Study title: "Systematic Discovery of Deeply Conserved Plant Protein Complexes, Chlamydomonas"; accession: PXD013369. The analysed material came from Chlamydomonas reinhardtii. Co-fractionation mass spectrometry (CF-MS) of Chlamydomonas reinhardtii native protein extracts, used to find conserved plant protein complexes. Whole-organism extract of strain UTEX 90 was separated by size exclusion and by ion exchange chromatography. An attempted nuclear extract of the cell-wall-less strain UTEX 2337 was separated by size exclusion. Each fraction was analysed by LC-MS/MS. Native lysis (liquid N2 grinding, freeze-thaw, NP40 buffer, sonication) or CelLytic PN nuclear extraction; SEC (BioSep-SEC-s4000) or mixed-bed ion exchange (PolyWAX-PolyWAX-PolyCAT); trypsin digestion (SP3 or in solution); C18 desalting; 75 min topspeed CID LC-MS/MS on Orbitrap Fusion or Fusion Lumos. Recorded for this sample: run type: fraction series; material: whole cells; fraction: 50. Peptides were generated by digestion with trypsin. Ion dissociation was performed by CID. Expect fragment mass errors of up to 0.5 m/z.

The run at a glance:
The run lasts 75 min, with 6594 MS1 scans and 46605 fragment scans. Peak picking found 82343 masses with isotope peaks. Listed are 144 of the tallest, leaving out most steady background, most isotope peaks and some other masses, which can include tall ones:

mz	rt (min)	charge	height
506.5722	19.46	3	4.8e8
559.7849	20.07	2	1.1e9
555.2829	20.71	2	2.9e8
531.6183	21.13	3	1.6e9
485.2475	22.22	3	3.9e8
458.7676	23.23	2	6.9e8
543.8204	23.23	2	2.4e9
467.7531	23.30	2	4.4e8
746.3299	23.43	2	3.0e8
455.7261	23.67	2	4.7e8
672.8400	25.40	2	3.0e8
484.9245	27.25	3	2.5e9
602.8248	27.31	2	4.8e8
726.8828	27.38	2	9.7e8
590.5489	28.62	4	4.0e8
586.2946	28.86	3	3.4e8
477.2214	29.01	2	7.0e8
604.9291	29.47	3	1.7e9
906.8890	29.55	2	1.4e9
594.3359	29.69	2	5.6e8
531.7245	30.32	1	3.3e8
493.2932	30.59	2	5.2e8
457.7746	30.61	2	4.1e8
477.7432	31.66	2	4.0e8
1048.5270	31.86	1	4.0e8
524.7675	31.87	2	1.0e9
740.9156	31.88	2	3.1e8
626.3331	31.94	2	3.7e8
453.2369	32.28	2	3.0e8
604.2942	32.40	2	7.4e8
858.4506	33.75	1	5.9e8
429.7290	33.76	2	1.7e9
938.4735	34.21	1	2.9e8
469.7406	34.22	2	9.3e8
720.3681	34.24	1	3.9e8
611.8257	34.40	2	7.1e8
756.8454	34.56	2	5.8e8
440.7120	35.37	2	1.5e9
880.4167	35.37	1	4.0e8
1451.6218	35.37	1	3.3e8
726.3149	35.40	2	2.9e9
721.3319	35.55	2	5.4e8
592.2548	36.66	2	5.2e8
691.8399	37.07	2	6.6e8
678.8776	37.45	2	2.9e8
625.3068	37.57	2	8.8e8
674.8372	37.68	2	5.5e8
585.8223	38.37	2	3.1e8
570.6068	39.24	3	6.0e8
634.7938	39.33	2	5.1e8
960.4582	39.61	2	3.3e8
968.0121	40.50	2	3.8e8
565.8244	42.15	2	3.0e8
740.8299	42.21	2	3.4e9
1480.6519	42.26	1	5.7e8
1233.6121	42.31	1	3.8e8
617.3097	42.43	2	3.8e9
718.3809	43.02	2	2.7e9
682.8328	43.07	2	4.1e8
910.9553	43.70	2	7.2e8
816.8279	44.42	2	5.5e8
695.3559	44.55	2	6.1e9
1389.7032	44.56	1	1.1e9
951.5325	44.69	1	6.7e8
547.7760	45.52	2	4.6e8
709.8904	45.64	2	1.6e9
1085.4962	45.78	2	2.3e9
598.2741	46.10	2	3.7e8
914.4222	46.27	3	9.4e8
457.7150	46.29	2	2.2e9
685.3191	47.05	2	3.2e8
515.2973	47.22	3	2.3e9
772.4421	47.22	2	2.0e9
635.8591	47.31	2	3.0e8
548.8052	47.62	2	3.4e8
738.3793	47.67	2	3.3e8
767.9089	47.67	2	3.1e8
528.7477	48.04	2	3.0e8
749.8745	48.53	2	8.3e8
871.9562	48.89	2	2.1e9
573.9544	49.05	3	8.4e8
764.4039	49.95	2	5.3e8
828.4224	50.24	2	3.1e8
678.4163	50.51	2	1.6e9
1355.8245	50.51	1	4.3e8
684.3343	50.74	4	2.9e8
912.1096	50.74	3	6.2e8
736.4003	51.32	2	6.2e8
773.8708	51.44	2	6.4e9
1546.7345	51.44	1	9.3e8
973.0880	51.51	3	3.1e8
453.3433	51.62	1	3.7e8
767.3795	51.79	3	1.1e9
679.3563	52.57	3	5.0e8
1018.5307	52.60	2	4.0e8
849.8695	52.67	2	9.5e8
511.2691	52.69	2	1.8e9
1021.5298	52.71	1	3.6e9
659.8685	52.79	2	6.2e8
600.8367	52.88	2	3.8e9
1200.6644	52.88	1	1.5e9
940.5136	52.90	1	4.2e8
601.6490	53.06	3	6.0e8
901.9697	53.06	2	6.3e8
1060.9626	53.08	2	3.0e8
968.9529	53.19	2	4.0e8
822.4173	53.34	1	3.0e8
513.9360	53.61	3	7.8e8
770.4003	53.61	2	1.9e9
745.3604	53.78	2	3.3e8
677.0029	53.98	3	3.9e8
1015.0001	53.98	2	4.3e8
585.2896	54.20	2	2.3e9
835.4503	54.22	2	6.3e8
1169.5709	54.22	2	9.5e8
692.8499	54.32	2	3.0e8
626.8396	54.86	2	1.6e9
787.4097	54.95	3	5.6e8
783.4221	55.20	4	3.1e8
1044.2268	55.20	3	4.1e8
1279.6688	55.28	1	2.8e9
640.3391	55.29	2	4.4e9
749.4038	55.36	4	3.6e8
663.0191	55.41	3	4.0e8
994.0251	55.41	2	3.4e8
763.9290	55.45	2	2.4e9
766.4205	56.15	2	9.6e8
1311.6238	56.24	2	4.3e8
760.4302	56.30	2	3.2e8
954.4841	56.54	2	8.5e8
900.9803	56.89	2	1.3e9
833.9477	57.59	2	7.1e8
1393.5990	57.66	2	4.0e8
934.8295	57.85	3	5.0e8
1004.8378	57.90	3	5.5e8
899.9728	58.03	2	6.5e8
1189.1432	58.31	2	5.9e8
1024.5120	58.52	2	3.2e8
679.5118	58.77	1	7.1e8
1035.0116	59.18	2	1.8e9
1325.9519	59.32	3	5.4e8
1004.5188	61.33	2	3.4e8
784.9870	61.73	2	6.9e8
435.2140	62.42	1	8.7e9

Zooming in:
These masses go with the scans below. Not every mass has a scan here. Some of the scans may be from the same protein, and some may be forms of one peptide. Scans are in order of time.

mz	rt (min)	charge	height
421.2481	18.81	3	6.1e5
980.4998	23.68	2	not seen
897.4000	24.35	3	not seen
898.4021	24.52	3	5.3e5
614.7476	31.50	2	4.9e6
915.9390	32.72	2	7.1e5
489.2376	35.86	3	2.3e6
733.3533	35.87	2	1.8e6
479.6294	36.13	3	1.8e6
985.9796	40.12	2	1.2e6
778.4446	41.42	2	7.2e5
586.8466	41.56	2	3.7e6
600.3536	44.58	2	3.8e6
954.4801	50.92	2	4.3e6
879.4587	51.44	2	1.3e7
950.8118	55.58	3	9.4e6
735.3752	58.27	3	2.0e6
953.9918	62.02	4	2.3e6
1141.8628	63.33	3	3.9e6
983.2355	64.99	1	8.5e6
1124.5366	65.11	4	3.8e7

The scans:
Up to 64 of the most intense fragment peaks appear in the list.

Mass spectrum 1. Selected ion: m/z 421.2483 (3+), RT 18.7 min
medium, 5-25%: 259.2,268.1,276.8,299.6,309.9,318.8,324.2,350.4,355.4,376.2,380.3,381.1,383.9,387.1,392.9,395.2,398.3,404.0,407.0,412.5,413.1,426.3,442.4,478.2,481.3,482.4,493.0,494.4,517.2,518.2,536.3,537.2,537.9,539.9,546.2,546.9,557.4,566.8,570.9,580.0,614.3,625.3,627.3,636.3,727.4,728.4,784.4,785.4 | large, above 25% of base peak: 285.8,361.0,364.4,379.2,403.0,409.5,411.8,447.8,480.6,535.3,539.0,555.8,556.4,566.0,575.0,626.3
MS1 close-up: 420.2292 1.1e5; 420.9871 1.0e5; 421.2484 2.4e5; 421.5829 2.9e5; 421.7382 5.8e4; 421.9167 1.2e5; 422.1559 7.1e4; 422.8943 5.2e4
Peak labels: none made
Putative peptide: no reliable match

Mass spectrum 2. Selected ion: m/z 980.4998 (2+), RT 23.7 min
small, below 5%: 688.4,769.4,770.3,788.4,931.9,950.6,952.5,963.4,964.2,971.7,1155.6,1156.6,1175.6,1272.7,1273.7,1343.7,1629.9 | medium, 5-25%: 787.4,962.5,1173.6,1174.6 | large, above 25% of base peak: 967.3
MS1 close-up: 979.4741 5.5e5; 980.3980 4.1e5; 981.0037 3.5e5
Peak labels:
- 1173.6: y12
- 1272.7: y13
- 688.4: b7
- 787.4: b8
- 1155.6: y12-H2O
- 788.4: b8 iso1
- 1174.6: y12 iso1
- 1273.7: y13 iso1
Putative peptide: KSGVNMAVPTGGSQSNIQGK
Estimated probability: 0.60
Close rivals: none in contention
From: Uncharacterized protein (CHLRE_02g077850v5, A0A2K3E0A7), if the peptide is right

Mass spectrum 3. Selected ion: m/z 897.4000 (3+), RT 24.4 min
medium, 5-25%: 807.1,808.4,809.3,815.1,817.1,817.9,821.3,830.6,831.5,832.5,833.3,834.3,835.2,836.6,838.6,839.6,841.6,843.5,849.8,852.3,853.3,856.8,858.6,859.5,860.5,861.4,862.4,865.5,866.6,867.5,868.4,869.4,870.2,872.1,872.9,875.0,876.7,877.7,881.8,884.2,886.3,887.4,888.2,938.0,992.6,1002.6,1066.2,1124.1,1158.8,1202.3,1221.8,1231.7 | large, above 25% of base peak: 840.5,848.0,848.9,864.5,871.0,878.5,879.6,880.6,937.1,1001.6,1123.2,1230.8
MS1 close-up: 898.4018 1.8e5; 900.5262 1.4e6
Peak labels:
- 937.1: y17^2
- 1001.6: y18^2
- 1066.2: y19^2
- 1123.2: y20^2
- 1158.8: y21^2
- 1230.8: y23^2
- 864.5: y24^3
Putative peptide: VMGSANEEPAEEETDGSDQVQRPSK
Estimated probability: 0.90
Close rivals: none in contention
From: Paf1 complex component (CHLRE_12g520250v5, A0A2K3D431)

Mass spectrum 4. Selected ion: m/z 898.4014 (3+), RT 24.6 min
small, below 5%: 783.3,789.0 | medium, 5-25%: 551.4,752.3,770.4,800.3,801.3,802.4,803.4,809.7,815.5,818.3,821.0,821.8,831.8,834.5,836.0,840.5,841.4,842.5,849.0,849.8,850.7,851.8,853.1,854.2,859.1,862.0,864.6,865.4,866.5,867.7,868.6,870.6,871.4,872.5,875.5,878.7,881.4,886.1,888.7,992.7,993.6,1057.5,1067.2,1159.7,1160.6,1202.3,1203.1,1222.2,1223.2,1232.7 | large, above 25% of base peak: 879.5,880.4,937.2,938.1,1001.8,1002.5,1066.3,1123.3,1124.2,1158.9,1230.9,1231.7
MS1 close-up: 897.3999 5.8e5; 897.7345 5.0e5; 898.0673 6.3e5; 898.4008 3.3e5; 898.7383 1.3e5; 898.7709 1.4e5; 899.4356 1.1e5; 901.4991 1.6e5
Peak labels:
- 853.1: y15^2
- 888.7: y16^2
- 937.2: y17^2
- 1001.8: y18^2
- 1066.3: y19^2
- 1123.3: y20^2
- 1158.9: y21^2
- 1202.3: y22^2
- 1230.9: y23^2
- 821.0: y23^3
- 864.6: y24^3
- 818.3: b8
- 879.5: y16-H2O^2
- 800.3: b8-H2O
- 801.3: b8-NH3
Putative peptide: VMGSANEEPAEEETDGSDQVQRPSK selected as M+3
Estimated probability: 0.65
Close rivals: VMGSANEEPAEEETDGSDQ[Deamidated]VQRPSK selected as M+2 - 0.10; VMGSANEEPAEEETDGSDQVQ[Deamidated]RPSK selected as M+2 - 0.10
A deamidated peptide is hard to tell from a heavier isotope of the unmodified one.
From: Paf1 complex component (CHLRE_12g520250v5, A0A2K3D431)

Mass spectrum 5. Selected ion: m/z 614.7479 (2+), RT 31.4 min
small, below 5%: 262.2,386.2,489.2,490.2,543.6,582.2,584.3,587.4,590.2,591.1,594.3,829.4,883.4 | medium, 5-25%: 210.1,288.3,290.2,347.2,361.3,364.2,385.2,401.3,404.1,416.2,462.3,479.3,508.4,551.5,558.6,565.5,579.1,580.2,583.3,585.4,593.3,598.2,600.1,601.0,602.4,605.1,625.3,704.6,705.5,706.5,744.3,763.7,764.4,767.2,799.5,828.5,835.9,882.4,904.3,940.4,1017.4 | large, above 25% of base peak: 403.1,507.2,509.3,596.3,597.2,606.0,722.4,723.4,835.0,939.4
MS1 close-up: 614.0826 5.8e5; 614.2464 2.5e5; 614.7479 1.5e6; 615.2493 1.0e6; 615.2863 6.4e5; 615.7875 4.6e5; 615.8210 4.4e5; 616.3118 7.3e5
Peak labels:
- 361.3: y2
- 462.3: y3
- 625.3: y4
- 722.4: y5
- 882.4: y6
- 939.4: y7
- 290.2: b2
- 347.2: b3
- 507.2: b4
- 767.2: b6
- 489.2: b4-H2O
- 262.2: a2
- 606.0: p-H2O^2
- 508.4: b4 iso1
- 723.4: y5 iso1
- 883.4: y6 iso1
- 940.4: y7 iso1
Putative peptide: C[Carbamidomethyl]EGC[Carbamidomethyl]PYTWR
Estimated probability: 0.99
Close rivals: none in contention
From: Uncharacterized protein (CHLRE_02g077850v5, A0A2K3E0A7)

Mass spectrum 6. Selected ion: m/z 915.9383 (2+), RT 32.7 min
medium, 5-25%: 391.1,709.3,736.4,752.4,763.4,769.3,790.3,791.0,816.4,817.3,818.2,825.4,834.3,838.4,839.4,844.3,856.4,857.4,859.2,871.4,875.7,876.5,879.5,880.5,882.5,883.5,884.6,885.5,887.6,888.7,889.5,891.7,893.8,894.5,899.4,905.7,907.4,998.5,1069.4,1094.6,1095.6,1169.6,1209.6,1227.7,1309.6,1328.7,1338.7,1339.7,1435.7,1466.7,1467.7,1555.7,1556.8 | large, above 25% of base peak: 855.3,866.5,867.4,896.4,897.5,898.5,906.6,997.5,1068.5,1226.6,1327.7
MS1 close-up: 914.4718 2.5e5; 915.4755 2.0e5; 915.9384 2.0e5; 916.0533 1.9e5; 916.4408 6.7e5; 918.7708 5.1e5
Peak labels:
- 752.4: y8
- 839.4: y9
- 896.4: y10
- 997.5: y11
- 1068.5: y12
- 1169.6: y13
- 1226.6: y14
- 1327.7: y15
- 1555.7: y17
- 391.1: b3
- 763.4: b7
- 834.3: b8
- 1209.6: y14-NH3
- 769.3: y17-H2O^2
- 816.4: b8-H2O
- 1435.7: b15-H2O
- 906.6: p-H2O^2
- 998.5: y11 iso1
- 1069.4: y12 iso1
- 1227.7: y14 iso1
- 1328.7: y15 iso1
- 1556.8: y17 iso1
Putative peptide: FQDITGTATGSSSSISSGK
Estimated probability: 0.99
Close rivals: none in contention
From: VOC domain-containing protein (CHLRE_09g400293v5, A0A2K3DEY0)

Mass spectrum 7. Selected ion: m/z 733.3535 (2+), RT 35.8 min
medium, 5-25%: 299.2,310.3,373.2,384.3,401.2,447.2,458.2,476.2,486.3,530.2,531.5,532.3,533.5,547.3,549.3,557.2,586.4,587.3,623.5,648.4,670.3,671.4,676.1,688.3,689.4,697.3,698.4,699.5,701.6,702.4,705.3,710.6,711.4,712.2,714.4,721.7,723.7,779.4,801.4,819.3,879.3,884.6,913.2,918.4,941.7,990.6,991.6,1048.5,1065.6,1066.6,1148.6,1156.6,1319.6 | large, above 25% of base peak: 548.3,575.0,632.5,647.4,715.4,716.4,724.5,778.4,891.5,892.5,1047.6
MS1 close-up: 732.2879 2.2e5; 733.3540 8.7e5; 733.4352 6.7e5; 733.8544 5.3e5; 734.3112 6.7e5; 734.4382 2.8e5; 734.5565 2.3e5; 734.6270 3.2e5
Peak labels:
- 310.3: y2
- 447.2: y3
- 548.3: y4
- 647.4: y5
- 778.4: y6
- 891.5: y7
- 990.6: y8
- 1047.6: y9
- 1148.6: y10
- 575.0: y10^2
- 632.5: y11^2
- 476.2: b5
- 688.3: b7
- 819.3: b8
- 918.4: b9
- 1156.6: b11
- 1319.6: b12
- 530.2: y4-H2O
- 623.5: y11-H2O^2
- 401.2: b4-H2O
- 458.2: b5-H2O
- 557.2: b6-H2O
- 670.3: b7-H2O
- 801.4: b8-H2O
- 724.5: p-H2O^2
- 549.3: y4 iso1
- 648.4: y5 iso1
- 671.4: b7-H2O iso1
- 779.4: y6 iso1
- 892.5: y7 iso1
- 1048.5: y9 iso1
Putative peptide: SDDTGVLMVTHYK
Estimated probability: 0.99
Close rivals: none in contention
From: Uncharacterized protein (CHLRE_07g339700v5, A8ITJ3)

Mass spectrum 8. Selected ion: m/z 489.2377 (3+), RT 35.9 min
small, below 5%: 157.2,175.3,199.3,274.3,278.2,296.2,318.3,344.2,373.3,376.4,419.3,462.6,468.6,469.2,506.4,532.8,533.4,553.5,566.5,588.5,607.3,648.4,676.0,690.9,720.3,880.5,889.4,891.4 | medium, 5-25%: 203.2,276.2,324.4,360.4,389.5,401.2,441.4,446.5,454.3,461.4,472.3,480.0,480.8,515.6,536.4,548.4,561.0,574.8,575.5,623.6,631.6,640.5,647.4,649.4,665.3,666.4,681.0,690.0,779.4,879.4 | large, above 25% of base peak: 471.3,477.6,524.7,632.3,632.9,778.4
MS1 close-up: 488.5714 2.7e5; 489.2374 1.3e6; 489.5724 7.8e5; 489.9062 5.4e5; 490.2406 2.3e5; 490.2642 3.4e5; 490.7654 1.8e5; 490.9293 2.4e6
Same neutral mass as scan 7, in a different charge state and at about the same time. Shared peaks include scan 7's y4, y5, y6, y7, y10^2 and y11^2.
Peak labels:
- 548.4: y4
- 647.4: y5
- 778.4: y6
- 891.4: y7
- 446.5: y7^2
- 524.7: y9^2
- 574.8: y10^2
- 632.3: y11^2
- 690.0: y12^2
- 203.2: b2
- 318.3: b3
- 419.3: b4
- 515.6: y9-H2O^2
- 623.6: y11-H2O^2
- 648.4: y5 iso1
- 779.4: y6 iso1
Putative peptide: SDDTGVLMVTHYK
Estimated probability: 0.99
Close rivals: none in contention
From: Uncharacterized protein (CHLRE_07g339700v5, A8ITJ3)

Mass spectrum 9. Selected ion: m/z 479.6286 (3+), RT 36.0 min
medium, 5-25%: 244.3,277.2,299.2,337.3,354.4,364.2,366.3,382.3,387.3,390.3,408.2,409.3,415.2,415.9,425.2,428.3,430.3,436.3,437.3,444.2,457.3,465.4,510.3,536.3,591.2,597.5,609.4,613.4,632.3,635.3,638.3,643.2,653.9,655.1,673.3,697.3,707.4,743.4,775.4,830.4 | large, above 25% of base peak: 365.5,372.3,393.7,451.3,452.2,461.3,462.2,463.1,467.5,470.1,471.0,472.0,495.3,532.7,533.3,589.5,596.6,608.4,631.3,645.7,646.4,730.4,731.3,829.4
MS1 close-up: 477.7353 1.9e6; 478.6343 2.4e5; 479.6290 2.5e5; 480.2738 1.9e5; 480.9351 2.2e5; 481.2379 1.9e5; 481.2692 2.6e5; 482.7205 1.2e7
Peak labels:
- 536.3: y4
- 673.3: y5
- 730.4: y6
- 829.4: y7
- 415.2: y7^2
- 382.3: b3
- 495.3: b4
- 608.4: b5
- 707.4: b6
- 354.4: b6^2
- 451.3: b8^2
- 532.7: b9^2
- 589.5: b10^2
- 646.4: b11^2
- 364.2: b3-H2O
- 609.4: b5 iso1
- 830.4: y7 iso1
Putative peptide: RPQLLVGHYLLK
Estimated probability: 0.99
Close rivals: none in contention
From: Paf1 complex component (CHLRE_12g520250v5, A0A2K3D431)

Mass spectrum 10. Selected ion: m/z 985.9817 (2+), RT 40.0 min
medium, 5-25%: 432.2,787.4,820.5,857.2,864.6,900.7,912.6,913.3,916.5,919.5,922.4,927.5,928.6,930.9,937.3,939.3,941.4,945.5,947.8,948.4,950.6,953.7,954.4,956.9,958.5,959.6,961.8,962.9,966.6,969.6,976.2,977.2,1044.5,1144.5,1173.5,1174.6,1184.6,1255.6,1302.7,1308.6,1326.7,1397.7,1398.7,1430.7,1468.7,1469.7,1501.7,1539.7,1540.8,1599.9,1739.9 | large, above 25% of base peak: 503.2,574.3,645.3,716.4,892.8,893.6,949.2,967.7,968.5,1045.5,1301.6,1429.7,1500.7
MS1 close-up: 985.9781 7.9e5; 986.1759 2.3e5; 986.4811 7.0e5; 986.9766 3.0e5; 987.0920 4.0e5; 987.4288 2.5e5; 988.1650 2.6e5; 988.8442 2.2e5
Peak labels:
- 432.2: y4
- 503.2: y5
- 574.3: y6
- 645.3: y7
- 716.4: y8
- 787.4: y9
- 916.5: y10
- 1044.5: y11
- 1173.5: y12
- 1301.6: y13
- 1429.7: y14
- 1500.7: y15
- 1599.9: y16
- 864.6: y17^2
- 927.5: b9
- 1184.6: b11
- 1255.6: b12
- 1326.7: b13
- 1397.7: b14
- 1468.7: b15
- 1539.7: b16
- 1739.9: b18
- 1308.6: b13-H2O
- 928.6: b9 iso1
- 1174.6: y12 iso1
- 1302.7: y13 iso1
- 1398.7: b14 iso1
- 1430.7: y14 iso1
- 1469.7: b15 iso1
- 1501.7: y15 iso1
- 1540.8: b16 iso1
Putative peptide: TAAQVAQQEQEAAAAAAEGR
Estimated probability: 0.99
Close rivals: none in contention
From: Paf1 complex component (CHLRE_12g520250v5, A0A2K3D431)

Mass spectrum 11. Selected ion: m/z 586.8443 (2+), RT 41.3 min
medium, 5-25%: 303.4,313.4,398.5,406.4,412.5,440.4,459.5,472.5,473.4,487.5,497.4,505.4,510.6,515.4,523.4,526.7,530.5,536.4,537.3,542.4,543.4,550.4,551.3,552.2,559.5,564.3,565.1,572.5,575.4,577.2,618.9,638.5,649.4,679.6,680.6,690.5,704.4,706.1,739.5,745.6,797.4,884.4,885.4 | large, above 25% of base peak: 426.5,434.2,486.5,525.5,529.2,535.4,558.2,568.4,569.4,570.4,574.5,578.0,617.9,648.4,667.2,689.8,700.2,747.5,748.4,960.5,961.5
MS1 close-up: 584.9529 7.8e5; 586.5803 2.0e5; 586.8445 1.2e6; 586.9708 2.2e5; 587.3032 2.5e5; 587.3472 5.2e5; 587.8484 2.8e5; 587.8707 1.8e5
Peak labels:
- 303.4: y2
- 434.2: y3
- 535.4: y4
- 648.4: y5
- 747.5: y6
- 960.5: y9
- 537.3: y10^2
- 525.5: b6
- 638.5: b7
- 739.5: b8
- 578.0: p-H2O^2
- 526.7: b6 iso1
- 536.4: y4 iso1
- 649.4: y5 iso1
- 748.4: y6 iso1
- 961.5: y9 iso1
Putative peptide: VIGGVVITMQR
Estimated probability: 0.99
Close rivals: none in contention
From: Uncharacterized protein (CHLRE_02g077850v5, A0A2K3E0A7)

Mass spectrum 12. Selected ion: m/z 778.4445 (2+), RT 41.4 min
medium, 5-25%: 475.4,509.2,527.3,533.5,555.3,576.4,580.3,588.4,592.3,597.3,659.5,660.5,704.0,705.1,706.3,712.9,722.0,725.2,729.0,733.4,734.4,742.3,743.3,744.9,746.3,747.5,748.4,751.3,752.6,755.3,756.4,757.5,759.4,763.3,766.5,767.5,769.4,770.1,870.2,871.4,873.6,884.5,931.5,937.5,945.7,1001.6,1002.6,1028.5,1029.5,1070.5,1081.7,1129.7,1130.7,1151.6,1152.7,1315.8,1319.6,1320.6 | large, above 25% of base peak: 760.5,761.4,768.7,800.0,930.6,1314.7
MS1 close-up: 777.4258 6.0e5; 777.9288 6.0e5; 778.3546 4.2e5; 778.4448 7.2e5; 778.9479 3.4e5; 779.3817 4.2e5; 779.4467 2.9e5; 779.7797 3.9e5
Peak labels:
- 475.4: y5
- 588.4: y6
- 659.5: y7
- 760.5: y8
- 873.6: y9
- 930.6: y10
- 1001.6: y11
- 1129.7: y12
- 1314.7: y14
- 722.0: y15^2
- 555.3: b5
- 1081.7: b11
- 712.9: y15-H2O^2
- 527.3: a5
- 769.4: p-H2O^2
- 761.4: y8 iso1
- 931.5: y10 iso1
- 1002.6: y11 iso1
- 1130.7: y12 iso1
- 1315.8: y14 iso1
Putative peptide: IQGQQAGITAIALSGK
Estimated probability: 0.99
Close rivals: none in contention
From: RRM domain-containing protein (CHLRE_02g095101v5, A0A2K3E1R0)

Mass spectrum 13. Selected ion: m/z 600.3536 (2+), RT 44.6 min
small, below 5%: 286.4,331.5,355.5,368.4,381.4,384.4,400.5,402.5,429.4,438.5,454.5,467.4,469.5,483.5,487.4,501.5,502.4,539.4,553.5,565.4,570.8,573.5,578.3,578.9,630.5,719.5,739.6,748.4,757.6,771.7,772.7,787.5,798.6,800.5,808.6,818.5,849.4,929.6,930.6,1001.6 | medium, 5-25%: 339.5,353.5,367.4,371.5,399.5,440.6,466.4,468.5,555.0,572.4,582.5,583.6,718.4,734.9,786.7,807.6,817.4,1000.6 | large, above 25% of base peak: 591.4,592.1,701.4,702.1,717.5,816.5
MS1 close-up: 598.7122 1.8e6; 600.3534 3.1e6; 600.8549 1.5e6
Peak labels:
- 630.5: y6
- 717.5: y7
- 816.5: y8
- 929.6: y9
- 1000.6: y10
- 367.4: b4-NH3
- 466.4: b5-NH3
- 591.4: p-H2O^2
- 368.4: b4-NH3 iso1
- 467.4: b5-NH3 iso1
- 718.4: y7 iso1
- 817.4: y8 iso1
- 930.6: y9 iso1
- 1001.6: y10 iso1
Putative peptide: QAALVSEVAALK
Estimated probability: 0.99
Close rivals: none in contention
From: ATPase ARSA2 (ARSA2, A8IXB8)

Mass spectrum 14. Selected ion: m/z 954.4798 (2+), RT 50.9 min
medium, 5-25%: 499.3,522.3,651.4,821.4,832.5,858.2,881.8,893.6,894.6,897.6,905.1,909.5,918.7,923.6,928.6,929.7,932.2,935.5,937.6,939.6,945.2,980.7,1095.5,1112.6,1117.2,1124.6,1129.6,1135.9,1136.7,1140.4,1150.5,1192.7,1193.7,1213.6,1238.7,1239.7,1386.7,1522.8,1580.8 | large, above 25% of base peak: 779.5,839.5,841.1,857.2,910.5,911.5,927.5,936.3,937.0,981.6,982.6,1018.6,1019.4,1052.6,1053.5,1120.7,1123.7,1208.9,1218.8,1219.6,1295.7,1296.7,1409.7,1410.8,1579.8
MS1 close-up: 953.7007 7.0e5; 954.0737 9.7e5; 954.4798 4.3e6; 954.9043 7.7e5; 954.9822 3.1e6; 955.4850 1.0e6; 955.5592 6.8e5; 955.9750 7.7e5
Peak labels:
- 522.3: y4
- 651.4: y5
- 779.5: y6
- 910.5: y7
- 981.6: y8
- 1052.6: y9
- 1123.7: y10
- 1238.7: y11
- 1295.7: y12
- 1409.7: y13
- 1522.8: y14
- 1579.8: y15
- 841.1: y16^2
- 897.6: y17^2
- 499.3: b5
- 927.5: b10
- 1129.6: b12
- 1386.7: b14
- 839.5: b9-NH3
- 909.5: b10-H2O
- 1112.6: b12-NH3
- 911.5: y7 iso1
- 928.6: b10 iso1
- 982.6: y8 iso1
- 1053.5: y9 iso1
- 1124.6: y10 iso1
- 1239.7: y11 iso1
- 1296.7: y12 iso1
- 1410.8: y13 iso1
- 1580.8: y15 iso1
Putative peptide: NLTGLNGDAAAMQEYVIK
Estimated probability: 0.99
Close rivals: none in contention
From: Uncharacterized protein (CHLRE_17g701700v5, A8IQB8)

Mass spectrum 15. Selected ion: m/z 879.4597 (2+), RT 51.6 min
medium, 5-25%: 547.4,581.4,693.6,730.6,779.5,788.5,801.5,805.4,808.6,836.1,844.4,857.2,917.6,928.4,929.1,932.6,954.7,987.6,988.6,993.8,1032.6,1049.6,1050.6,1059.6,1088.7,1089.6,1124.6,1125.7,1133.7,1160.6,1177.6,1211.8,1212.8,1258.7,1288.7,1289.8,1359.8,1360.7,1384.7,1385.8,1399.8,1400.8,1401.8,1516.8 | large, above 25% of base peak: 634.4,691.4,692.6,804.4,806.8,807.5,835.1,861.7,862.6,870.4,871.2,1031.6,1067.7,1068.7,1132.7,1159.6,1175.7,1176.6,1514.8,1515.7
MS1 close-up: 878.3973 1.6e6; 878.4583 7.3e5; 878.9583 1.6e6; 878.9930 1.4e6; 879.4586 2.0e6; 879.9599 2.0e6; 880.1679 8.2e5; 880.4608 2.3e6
Peak labels:
- 547.4: y5
- 634.4: y6
- 691.4: y7
- 804.4: y8
- 917.6: y9
- 1031.6: y10
- 1159.6: y11
- 1258.7: y12
- 1359.8: y13
- 954.7: b9
- 1067.7: b10
- 1124.6: b11
- 1211.8: b12
- 1399.8: b14
- 1514.8: b15
- 581.4: b6-H2O
- 1049.6: b10-H2O
- 1050.6: b10-NH3
- 870.4: p-H2O^2
- 692.6: y7 iso1
- 805.4: y8 iso1
- 1032.6: y10 iso1
- 1125.7: b11 iso1
- 1160.6: y11 iso1
- 1360.7: y13 iso1
- 1400.8: b14 iso1
- 1515.7: b15 iso1
Putative peptide: AVEVTVQNLIGSGMDPK
Estimated probability: 0.99
Close rivals: none in contention
From: Uncharacterized protein (CHLRE_17g701700v5, A8IQB8)

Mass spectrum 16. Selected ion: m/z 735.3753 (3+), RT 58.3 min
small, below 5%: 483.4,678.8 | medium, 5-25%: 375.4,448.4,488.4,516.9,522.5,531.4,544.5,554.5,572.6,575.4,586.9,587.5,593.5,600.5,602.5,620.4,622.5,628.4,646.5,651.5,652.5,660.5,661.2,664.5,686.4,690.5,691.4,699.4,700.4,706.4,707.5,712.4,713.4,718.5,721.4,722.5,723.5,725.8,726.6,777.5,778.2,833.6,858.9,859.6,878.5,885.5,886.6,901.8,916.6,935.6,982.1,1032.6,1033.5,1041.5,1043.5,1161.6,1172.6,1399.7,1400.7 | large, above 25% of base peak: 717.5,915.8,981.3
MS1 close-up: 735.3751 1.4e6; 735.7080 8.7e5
Peak labels:
- 375.4: y3
- 488.4: y4
- 722.5: y6
- 885.5: y7
- 1032.6: y8
- 516.9: y8^2
- 1161.6: y9
- 686.4: y11^2
- 833.6: b8
- 1043.5: b10
- 522.5: b10^2
- 1172.6: b11
- 586.9: b11^2
- 660.5: b12^2
- 777.5: b14^2
- 858.9: b15^2
- 915.8: b16^2
- 981.3: b17^2
- 690.5: a7
- 651.5: y5 or b12-H2O^2
- 723.5: y6 iso1
- 886.6: y7 iso1
- 1033.5: y8 iso1
Putative peptide: ALGHPELDPLEFYAYIMPK
Estimated probability: 0.99
Close rivals: none in contention
From: Uncharacterized protein (CHLRE_07g339700v5, A8ITJ3)

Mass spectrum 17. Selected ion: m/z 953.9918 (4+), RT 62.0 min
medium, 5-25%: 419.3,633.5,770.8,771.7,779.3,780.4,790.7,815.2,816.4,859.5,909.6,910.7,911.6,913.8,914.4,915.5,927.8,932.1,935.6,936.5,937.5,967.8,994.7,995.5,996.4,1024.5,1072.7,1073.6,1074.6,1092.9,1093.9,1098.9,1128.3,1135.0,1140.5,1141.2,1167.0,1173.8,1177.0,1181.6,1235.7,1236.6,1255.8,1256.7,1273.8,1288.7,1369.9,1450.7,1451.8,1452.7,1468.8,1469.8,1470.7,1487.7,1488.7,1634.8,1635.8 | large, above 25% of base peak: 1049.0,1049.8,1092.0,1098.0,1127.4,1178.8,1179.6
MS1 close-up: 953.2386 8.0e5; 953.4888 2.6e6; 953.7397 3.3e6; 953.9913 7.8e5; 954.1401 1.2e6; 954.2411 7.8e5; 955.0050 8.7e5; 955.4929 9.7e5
Peak labels:
- 770.8: y7
- 1127.4: y10
- 1256.7: y11
- 790.7: y14^2
- 967.8: y17^2
- 1024.5: y18^2
- 859.5: y22^3
- 913.8: y23^3
- 994.7: y25^3
- 1049.0: y26^3
- 1098.0: y27^3
- 1140.5: y28^3
- 1178.8: y29^3
- 1072.7: b8
- 1235.7: b9
- 1451.8: a11
- 771.7: y7 iso1
- 1073.6: b8 iso1
- 1128.3: y10 iso1
Putative peptide: YLDQFYELYEDFHILQLPLLEEEVRGPEALK selected as M+3
Estimated probability: 0.95
Close rivals: none in contention
From: ATPase ARSA2 (ARSA2, A8IXB8)

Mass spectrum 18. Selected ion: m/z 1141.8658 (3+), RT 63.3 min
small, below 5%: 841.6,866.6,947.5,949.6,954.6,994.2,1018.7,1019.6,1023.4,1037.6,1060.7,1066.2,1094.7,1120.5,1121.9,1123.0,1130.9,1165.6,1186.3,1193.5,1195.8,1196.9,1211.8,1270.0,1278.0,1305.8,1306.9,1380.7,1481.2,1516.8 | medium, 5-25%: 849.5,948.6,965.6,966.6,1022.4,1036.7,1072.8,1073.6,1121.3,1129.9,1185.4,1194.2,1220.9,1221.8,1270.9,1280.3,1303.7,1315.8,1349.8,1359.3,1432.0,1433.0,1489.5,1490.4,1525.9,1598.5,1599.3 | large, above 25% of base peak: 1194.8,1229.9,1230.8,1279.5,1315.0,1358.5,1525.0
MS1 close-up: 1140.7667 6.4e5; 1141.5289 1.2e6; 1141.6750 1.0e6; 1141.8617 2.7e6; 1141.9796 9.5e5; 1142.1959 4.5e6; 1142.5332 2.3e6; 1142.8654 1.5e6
Peak labels:
- 954.6: y8
- 1303.7: y11
- 1022.4: y18^2
- 1129.9: y20^2
- 1194.8: y21^2
- 1229.9: y22^2
- 1279.5: y23^2
- 1315.0: y24^2
- 1358.5: y25^2
- 1432.0: y26^2
- 1489.5: y27^2
- 1525.0: y28^2
- 1598.5: y29^2
- 866.6: b8
- 965.6: b9
- 1036.7: b10
- 1165.6: b11
- 947.5: b9-H2O
- 966.6: b9 iso1
- 1037.6: b10 iso1
Putative peptide: NLFADFSAVAEN[Deamidated]TGTYTAMDYADIMEHLVGR
Estimated probability: 0.65
Close rivals: NLFADFSAVAENTGTYTAMDYADIMEHLVGR selected as M+1 - 0.25
A deamidated peptide is hard to tell from a heavier isotope of the unmodified one.
From: Uncharacterized protein (CHLRE_17g701700v5, A8IQB8)

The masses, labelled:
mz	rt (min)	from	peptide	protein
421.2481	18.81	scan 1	unknown	-
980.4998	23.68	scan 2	KSGVNMAVPTGGSQSNIQGK (uncertain)	Uncharacterized protein (A0A2K3E0A7), if the peptide is right
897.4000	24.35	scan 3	VMGSANEEPAEEETDGSDQVQRPSK	Paf1 complex component (A0A2K3D431)
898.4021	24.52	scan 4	VMGSANEEPAEEETDGSDQVQRPSK selected as M+3 (uncertain)	Paf1 complex component (A0A2K3D431)
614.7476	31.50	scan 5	C[Carbamidomethyl]EGC[Carbamidomethyl]PYTWR	Uncharacterized protein (A0A2K3E0A7)
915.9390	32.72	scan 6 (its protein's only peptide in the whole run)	FQDITGTATGSSSSISSGK	VOC domain-containing protein (A0A2K3DEY0) (rests on one peptide)
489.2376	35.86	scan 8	SDDTGVLMVTHYK	Uncharacterized protein (A8ITJ3)
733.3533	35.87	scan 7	SDDTGVLMVTHYK	Uncharacterized protein (A8ITJ3)
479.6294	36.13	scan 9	RPQLLVGHYLLK	Paf1 complex component (A0A2K3D431)
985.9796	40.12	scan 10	TAAQVAQQEQEAAAAAAEGR	Paf1 complex component (A0A2K3D431)
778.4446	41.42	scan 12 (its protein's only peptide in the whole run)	IQGQQAGITAIALSGK	RRM domain-containing protein (A0A2K3E1R0) (rests on one peptide)
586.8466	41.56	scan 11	VIGGVVITMQR	Uncharacterized protein (A0A2K3E0A7)
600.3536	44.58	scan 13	QAALVSEVAALK	ARSA2
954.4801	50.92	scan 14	NLTGLNGDAAAMQEYVIK	Uncharacterized protein (A8IQB8)
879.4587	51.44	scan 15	AVEVTVQNLIGSGMDPK	Uncharacterized protein (A8IQB8)
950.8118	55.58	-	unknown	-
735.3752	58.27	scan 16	ALGHPELDPLEFYAYIMPK	Uncharacterized protein (A8ITJ3)
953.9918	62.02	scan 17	YLDQFYELYEDFHILQLPLLEEEVRGPEALK selected as M+3	ARSA2
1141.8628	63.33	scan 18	NLFADFSAVAEN[Deamidated]TGTYTAMDYADIMEHLVGR (uncertain)	Uncharacterized protein (A8IQB8)
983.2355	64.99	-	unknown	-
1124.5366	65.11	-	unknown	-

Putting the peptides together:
- Scans 3, 4, 9 and 10: 3 peptides of Paf1 complex component (CHLRE_12g520250v5, A0A2K3D431). These scans cover residues 351-362, 395-414 and 489-513 of its 541 residues.
- Scans 5 and 11: 2 peptides of Uncharacterized protein (CHLRE_02g077850v5, A0A2K3E0A7). These scans cover residues 625-633 and 735-745 of its 783 residues. Scan 2 may belong here too.
- Scans 7, 8 and 16: 2 peptides of Uncharacterized protein (CHLRE_07g339700v5, A8ITJ3). These scans cover residues 149-167 and 233-245 of its 284 residues.
- Scans 13 and 17: 2 peptides of ATPase ARSA2 (ARSA2, A8IXB8). These scans cover residues 286-316 and 338-349 of its 362 residues.
- Scans 14, 15 and 18: 3 peptides of Uncharacterized protein (CHLRE_17g701700v5, A8IQB8). These scans cover residues 195-211, 313-343 and 348-365 of its 401 residues.